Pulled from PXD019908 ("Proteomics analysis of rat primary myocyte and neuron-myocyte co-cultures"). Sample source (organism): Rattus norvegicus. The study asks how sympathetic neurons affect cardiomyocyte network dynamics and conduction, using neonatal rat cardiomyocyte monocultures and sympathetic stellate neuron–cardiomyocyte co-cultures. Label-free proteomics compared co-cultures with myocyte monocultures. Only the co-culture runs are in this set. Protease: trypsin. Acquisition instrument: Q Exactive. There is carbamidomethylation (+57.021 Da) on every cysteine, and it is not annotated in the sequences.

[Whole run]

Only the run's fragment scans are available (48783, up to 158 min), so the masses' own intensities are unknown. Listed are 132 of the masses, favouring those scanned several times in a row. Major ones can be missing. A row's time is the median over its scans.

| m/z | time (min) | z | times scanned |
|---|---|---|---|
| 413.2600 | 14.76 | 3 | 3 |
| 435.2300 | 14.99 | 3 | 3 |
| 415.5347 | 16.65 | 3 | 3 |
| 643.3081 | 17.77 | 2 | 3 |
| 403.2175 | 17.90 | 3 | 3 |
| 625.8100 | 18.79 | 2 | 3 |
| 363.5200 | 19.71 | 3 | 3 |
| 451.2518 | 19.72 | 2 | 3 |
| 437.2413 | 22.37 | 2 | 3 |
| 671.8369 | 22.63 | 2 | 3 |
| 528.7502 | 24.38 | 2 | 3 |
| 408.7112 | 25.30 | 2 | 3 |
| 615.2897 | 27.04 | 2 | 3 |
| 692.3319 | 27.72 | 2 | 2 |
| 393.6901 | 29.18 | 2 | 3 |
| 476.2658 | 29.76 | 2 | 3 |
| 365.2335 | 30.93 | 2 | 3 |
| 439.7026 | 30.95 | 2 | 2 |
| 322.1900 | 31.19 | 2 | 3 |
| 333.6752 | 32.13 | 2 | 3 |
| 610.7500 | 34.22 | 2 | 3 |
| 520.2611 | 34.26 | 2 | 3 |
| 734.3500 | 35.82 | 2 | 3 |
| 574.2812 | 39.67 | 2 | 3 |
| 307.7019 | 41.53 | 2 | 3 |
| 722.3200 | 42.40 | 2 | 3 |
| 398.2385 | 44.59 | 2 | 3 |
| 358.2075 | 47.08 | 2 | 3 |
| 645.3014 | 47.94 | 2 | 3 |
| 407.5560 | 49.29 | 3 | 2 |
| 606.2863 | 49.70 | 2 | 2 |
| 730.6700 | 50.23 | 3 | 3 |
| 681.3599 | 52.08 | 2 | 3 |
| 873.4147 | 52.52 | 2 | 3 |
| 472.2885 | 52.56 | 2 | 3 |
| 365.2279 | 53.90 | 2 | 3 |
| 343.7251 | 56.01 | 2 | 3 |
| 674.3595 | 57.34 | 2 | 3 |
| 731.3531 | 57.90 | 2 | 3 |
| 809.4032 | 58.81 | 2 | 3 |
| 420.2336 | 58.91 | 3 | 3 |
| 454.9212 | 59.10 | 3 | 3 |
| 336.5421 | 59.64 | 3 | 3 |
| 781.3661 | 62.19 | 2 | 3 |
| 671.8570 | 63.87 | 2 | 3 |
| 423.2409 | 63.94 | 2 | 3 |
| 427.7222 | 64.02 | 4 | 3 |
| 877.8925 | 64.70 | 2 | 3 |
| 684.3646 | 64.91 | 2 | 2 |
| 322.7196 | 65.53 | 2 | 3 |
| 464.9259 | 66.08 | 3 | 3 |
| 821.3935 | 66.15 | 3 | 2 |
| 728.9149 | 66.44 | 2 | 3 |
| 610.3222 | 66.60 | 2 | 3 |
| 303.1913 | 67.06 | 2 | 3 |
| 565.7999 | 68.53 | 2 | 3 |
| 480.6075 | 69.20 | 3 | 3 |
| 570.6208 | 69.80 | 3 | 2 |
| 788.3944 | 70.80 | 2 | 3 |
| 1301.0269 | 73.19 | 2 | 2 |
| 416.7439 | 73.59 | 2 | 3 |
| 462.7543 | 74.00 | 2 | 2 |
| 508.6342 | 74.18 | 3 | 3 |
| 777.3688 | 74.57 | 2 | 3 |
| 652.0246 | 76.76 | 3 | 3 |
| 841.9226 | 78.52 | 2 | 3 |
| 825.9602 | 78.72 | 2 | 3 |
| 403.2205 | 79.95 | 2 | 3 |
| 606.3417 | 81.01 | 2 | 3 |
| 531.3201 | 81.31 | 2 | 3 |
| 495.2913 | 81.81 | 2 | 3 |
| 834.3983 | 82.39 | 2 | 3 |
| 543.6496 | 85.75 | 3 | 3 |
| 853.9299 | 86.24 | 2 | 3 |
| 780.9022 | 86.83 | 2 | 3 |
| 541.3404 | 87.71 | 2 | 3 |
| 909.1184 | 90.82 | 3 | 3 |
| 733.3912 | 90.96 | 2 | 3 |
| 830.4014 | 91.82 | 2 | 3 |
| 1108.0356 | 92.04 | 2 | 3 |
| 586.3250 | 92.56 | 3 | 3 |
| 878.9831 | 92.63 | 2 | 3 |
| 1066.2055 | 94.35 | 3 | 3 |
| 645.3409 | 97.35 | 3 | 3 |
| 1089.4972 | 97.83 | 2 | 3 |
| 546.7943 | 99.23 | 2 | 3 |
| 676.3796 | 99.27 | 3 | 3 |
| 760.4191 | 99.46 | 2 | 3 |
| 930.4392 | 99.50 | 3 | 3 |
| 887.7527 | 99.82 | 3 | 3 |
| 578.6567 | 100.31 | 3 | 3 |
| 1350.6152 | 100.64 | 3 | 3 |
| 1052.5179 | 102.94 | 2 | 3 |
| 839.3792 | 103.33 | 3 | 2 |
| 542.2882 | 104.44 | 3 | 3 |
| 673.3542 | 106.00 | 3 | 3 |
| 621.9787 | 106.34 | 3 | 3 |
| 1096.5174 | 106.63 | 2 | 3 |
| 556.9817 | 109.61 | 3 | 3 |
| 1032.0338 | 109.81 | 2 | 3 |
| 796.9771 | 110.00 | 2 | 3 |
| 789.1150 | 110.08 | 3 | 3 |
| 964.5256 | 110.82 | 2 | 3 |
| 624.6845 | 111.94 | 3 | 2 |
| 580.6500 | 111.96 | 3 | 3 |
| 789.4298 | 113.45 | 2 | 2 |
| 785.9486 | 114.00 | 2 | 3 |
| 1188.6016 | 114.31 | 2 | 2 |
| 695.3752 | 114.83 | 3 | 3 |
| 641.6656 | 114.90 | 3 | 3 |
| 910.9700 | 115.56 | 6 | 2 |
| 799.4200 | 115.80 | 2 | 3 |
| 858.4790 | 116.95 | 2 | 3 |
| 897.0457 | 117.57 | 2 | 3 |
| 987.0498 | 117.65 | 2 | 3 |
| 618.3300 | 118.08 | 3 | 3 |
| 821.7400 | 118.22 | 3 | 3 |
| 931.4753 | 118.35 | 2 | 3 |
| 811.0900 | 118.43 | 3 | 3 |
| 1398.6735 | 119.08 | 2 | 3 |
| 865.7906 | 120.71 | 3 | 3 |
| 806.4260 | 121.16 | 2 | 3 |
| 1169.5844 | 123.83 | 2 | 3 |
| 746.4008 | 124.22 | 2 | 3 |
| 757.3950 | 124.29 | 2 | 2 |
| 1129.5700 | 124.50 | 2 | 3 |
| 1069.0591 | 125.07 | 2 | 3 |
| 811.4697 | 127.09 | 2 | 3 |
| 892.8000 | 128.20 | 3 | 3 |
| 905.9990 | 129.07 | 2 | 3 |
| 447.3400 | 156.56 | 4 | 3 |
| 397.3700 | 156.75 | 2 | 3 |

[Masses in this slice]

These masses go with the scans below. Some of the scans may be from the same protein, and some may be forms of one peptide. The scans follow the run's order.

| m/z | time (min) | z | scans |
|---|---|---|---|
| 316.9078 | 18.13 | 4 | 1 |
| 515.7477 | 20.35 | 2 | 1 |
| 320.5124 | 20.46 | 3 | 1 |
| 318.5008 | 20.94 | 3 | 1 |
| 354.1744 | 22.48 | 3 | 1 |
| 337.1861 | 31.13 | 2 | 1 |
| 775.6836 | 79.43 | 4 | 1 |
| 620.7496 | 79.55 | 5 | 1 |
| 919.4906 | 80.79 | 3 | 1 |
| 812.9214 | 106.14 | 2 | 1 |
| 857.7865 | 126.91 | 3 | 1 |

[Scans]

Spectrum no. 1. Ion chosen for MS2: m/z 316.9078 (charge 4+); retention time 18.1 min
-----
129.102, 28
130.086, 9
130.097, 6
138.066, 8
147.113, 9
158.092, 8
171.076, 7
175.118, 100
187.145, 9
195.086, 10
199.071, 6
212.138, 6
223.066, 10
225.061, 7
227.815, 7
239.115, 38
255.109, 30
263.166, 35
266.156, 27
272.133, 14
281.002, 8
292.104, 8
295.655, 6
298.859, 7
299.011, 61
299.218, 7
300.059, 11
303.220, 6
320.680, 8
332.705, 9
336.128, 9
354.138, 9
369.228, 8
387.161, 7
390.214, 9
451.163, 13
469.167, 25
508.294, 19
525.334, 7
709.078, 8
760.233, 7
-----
Hits:
1. HTDDDRPPRR, probability 0.99
Protein: Eukaryotic translation initiation factor 3 subunit A (Eif3a, Q1JU68)
Peaks accounted for: 158.092 y1-NH3 | 175.118 y1 | 227.815 y5^3 | 239.115 b2 | 263.166 y4^2 | 266.156 y6^3 | 272.133 int(DR) | 332.705 y5-NH3^2 | 336.128 b3-H2O | 354.138 b3 | 387.161 int(DDR) | 390.214 y6-NH3^2 | 451.163 b4-H2O | 469.167 b4 | 508.294 y4-NH3 | 525.334 y4

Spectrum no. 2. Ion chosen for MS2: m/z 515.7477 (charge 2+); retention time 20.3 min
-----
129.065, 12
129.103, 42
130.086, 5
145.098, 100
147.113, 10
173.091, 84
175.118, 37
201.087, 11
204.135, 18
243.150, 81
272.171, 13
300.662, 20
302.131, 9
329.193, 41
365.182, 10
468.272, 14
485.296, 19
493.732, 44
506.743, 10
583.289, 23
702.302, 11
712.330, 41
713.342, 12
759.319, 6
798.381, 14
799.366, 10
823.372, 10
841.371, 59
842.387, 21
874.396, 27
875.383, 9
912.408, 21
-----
Hits:
1. TAEEDRGPR, probability 0.99
Protein: Eukaryotic translation initiation factor 3 subunit A (Eif3a, Q1JU68)
Peaks accounted for: 145.098 a2 | 173.091 b2 | 175.118 y1 | 201.087 int(AE) | 243.150 y4^2 | 272.171 y2 | 300.662 y5^2 | 302.131 b3 | 329.193 y3 | 365.182 y6^2 | 468.272 y4-NH3 | 485.296 y4 | 506.743 prec-H2O^2 | 583.289 y5-NH3 | 702.302 b6 | 712.330 y6-NH3 | 759.319 b7 | 841.371 y7-NH3 | 912.408 y8-NH3

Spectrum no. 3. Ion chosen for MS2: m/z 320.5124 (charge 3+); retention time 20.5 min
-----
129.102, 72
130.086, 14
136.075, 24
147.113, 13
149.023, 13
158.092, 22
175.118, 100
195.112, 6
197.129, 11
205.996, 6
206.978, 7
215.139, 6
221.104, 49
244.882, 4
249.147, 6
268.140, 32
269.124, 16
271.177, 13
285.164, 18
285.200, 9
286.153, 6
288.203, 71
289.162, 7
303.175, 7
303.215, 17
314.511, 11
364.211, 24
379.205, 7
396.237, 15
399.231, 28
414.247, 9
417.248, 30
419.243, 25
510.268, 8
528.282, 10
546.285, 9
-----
Hits:
1. ERKEELR, probability 0.90
Peaks accounted for: 158.092 y1-NH3 | 175.118 y1 | 268.140 b2-H2O | 269.124 b2-NH3 | 271.177 y2-NH3 | 286.153 b2 | 288.203 y2 | 314.511 prec-H2O^3 | 396.237 b3-H2O | 399.231 y3-H2O | 414.247 b3 | 417.248 y3 | 528.282 y4-H2O | 546.285 y4

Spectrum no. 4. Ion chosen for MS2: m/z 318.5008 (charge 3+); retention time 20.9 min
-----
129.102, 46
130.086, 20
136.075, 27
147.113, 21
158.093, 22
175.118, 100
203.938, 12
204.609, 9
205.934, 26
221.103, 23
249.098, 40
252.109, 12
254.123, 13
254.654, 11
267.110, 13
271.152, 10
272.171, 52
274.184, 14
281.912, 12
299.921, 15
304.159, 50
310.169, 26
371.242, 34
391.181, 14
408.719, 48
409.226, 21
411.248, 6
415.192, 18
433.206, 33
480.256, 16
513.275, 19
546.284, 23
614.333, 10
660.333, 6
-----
Hits:
1. HNRLEER, probability 0.99
Protein: Eukaryotic translation initiation factor 3 subunit A (Eif3a, Q1JU68)
Peaks accounted for: 158.093 y1-NH3 | 175.118 y1 | 204.609 b3^2 | 252.109 b2 | 271.152 int(NR) | 304.159 y2 | 391.181 b3-NH3 | 408.719 y6^2 | 415.192 y3-H2O | 433.206 y3 | 513.275 int(NRLE) | 546.284 y4

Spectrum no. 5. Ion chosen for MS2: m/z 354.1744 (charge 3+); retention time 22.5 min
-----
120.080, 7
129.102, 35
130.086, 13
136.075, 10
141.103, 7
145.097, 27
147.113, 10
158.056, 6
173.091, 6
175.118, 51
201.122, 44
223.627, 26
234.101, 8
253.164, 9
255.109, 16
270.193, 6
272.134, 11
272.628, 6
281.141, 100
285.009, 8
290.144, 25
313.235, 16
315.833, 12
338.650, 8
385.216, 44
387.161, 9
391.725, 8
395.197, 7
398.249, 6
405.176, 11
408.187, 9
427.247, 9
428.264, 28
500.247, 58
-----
Hits:
1. DLRDDRDR, probability 0.95
2. DRLDDRDR, probability 0.05
Protein: Eukaryotic translation initiation factor 3 subunit A (Eif3a, Q1JU68)
Peaks accounted for, assuming the first: 175.118 y1 | 201.122 a2 | 223.627 y3^2 | 270.193 int(LR) | 272.134 y2-H2O | 272.628 y4-NH3^2 | 281.141 y4^2 | 290.144 y2 | 315.833 y7^3 | 338.650 y5^2 | 385.216 b3 | 387.161 int(RDD) | 408.187 y6-NH3^2 | 500.247 b4

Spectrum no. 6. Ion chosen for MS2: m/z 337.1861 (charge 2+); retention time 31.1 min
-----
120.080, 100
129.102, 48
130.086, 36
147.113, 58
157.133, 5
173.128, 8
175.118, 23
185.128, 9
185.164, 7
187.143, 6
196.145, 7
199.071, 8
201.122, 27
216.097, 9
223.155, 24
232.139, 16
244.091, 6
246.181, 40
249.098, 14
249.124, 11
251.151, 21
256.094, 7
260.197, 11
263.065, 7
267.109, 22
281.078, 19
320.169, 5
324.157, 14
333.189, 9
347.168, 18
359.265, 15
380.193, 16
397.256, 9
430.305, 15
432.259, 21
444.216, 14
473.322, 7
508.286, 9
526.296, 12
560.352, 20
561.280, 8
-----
Hits: none found

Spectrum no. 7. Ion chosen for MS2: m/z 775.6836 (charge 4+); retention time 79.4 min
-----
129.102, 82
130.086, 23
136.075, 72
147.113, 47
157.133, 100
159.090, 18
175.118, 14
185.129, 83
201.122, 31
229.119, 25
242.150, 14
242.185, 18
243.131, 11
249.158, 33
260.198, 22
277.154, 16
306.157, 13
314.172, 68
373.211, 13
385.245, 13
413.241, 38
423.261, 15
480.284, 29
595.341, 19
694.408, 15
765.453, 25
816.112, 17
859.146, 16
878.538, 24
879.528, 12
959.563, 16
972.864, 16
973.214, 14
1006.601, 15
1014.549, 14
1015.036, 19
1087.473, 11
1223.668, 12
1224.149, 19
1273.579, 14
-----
Hits:
1. ALEVIKPAHILQEKEEQHQLAVTAYIK, probability 0.99
Protein: Eukaryotic translation initiation factor 3 subunit A (Eif3a, Q1JU68)
Peaks accounted for: 129.102 y1-H2O | 130.086 y1-NH3 | 136.075 imm. Y | 147.113 y1 | 157.133 a2 | 185.129 b2 | 201.122 int(VT) | 229.119 int(EV) | 242.150 int(LQ) | 242.185 y2-H2O | 260.198 y2 | 277.154 int(YI) | 306.157 int(PAH) | 314.172 b3 | 385.245 a4 | 413.241 b4 | 423.261 y3 | 480.284 b9^2 | 595.341 y5 | 694.408 y6 | 765.453 y7 | 816.112 y21^3 | 878.538 y8 | 959.563 b9 | 1006.601 y9 | 1014.549 y17^2 | 1223.668 y21^2

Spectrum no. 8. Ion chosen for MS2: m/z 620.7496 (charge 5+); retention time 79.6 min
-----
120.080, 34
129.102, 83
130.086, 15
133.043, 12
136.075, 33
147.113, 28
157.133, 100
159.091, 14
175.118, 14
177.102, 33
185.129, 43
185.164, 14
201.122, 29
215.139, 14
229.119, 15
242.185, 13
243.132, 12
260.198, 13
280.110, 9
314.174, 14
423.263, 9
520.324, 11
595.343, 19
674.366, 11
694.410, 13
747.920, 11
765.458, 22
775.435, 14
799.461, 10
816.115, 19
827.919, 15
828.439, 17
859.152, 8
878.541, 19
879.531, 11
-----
Same neutral mass as scan 7, in a different charge state and at about the same time. Recurring here: scan 7's y1, y2, y3, y5, y6, y7, y8 and y21^3.
Hits:
1. ALEVIKPAHILQEKEEQHQLAVTAYIK, probability 0.90
Protein: Eukaryotic translation initiation factor 3 subunit A (Eif3a, Q1JU68)
Peaks accounted for: 129.102 y1-H2O | 130.086 y1-NH3 | 136.075 imm. Y | 147.113 y1 | 157.133 a2 | 185.129 b2 | 229.119 int(EV) | 260.198 y2 | 314.174 b3 | 423.263 y3 | 595.343 y5 | 694.410 y6 | 765.458 y7 | 816.115 y21^3 | 878.541 y8

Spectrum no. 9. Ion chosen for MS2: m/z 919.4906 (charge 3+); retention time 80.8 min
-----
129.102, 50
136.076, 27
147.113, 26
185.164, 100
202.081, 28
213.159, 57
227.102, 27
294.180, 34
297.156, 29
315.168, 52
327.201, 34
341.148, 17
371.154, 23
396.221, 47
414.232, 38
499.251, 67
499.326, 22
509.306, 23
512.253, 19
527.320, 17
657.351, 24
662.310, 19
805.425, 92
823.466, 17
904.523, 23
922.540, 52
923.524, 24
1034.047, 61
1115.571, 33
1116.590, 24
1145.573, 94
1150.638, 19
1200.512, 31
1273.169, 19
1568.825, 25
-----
Hits:
1. LVNSLYPEGSKPVKVPENPPSMVFK, probability 0.90
Protein: Transgelin (Tagln, P31232)
Peaks accounted for: 129.102 y1-H2O | 136.076 imm. Y | 147.113 y1 | 185.164 a2 | 202.081 int(NS) | 213.159 b2 | 227.102 int(PE) | 294.180 y2 | 297.156 y5-H2O^2 | 327.201 b3 | 371.154 int(PEGS) | 396.221 b4-H2O | 414.232 b4 | 499.251 int(PEGSK) | 509.306 b5-H2O | 512.253 int(PPSMV) | 527.320 b5 | 805.425 y7 | 1034.047 y19^2 | 1115.571 y20^2 | 1145.573 y10 | 1568.825 y14

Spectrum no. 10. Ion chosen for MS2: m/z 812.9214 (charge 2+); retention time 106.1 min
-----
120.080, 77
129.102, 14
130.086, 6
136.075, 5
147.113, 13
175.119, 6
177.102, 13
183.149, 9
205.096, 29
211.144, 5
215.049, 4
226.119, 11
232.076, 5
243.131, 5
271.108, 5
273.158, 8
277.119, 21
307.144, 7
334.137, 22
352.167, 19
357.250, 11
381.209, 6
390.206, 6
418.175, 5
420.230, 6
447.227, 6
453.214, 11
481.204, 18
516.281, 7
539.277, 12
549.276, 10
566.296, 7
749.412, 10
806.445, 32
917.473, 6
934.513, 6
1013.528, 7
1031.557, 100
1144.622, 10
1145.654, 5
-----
Hits:
1. FGFELPQGPLGTSFK, probability 0.99
Protein: Thioredoxin-interacting protein (Txnip, Q5M7W1)
Peaks accounted for: 120.080 imm. F | 129.102 y1-H2O | 130.086 y1-NH3 | 147.113 y1 | 177.102 a2 | 183.149 int(LP-CO) | 205.096 b2 | 211.144 int(LP) | 226.119 int(PQ) | 243.131 int(EL) | 277.119 int(FE) | 334.137 int(GFE) | 352.167 b3 | 381.209 y3 | 453.214 a4 | 481.204 b4 | 516.281 y10^2 | 539.277 y5 | 749.412 y7 | 806.445 y8 | 917.473 y9-NH3 | 934.513 y9 | 1013.528 y10-H2O | 1031.557 y10 | 1144.622 y11

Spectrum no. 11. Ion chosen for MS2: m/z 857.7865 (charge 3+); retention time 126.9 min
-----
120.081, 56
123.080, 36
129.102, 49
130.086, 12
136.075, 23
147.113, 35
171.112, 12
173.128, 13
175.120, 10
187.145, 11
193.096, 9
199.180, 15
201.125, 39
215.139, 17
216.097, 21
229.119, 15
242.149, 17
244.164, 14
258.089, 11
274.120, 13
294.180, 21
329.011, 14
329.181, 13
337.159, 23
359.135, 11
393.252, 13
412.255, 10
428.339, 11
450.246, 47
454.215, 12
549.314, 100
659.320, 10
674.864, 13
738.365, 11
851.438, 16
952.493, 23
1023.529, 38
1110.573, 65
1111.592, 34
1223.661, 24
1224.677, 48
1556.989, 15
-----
Hits:
1. AQHIVPCTISQLLSATLTDEVFK, probability 0.99
Protein: Replication protein A 32 kDa subunit (Rpa2, Q63528)
Peaks accounted for: 120.081 imm. F | 129.102 y1-H2O | 130.086 y1-NH3 | 147.113 y1 | 173.128 int(IS-CO) | 187.145 int(TI-CO) | 201.125 int(IS) | 215.139 int(TI) | 216.097 int(SQ) | 229.119 int(EV) | 242.149 int(QL) | 258.089 int(PC) | 294.180 y2 | 329.181 int(ISQ) | 337.159 b3 | 393.252 y3 | 450.246 b4 | 549.314 b5 | 674.864 b12^2 | 738.365 y6 | 851.438 y7 | 952.493 y8 | 1023.529 y9 | 1110.573 y10 | 1223.661 y11

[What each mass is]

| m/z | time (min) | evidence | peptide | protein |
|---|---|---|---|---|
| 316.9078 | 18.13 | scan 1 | HTDDDRPPRR | Eif3a |
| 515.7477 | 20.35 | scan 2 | TAEEDRGPR | Eif3a |
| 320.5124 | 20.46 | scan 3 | ERKEELR | - |
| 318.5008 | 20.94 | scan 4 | HNRLEER | Eif3a |
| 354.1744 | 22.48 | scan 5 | DLRDDRDR | Eif3a |
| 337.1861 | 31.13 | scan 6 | not assigned | - |
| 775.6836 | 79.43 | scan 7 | ALEVIKPAHILQEKEEQHQLAVTAYIK | Eif3a |
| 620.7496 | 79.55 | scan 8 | ALEVIKPAHILQEKEEQHQLAVTAYIK | Eif3a |
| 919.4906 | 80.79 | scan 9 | LVNSLYPEGSKPVKVPENPPSMVFK | Tagln |
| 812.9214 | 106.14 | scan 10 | FGFELPQGPLGTSFK | Txnip |
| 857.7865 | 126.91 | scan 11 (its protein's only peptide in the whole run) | AQHIVPCTISQLLSATLTDEVFK | Rpa2 (rests on one peptide) |

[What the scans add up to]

- Scans 1, 2, 4, 5, 7 and 8: 5 peptides of Eukaryotic translation initiation factor 3 subunit A (Eif3a, Q1JU68). These scans cover residues 533-559, 788-794, 1011-1020, 1041-1049 and 1262-1269 of its 1354 residues.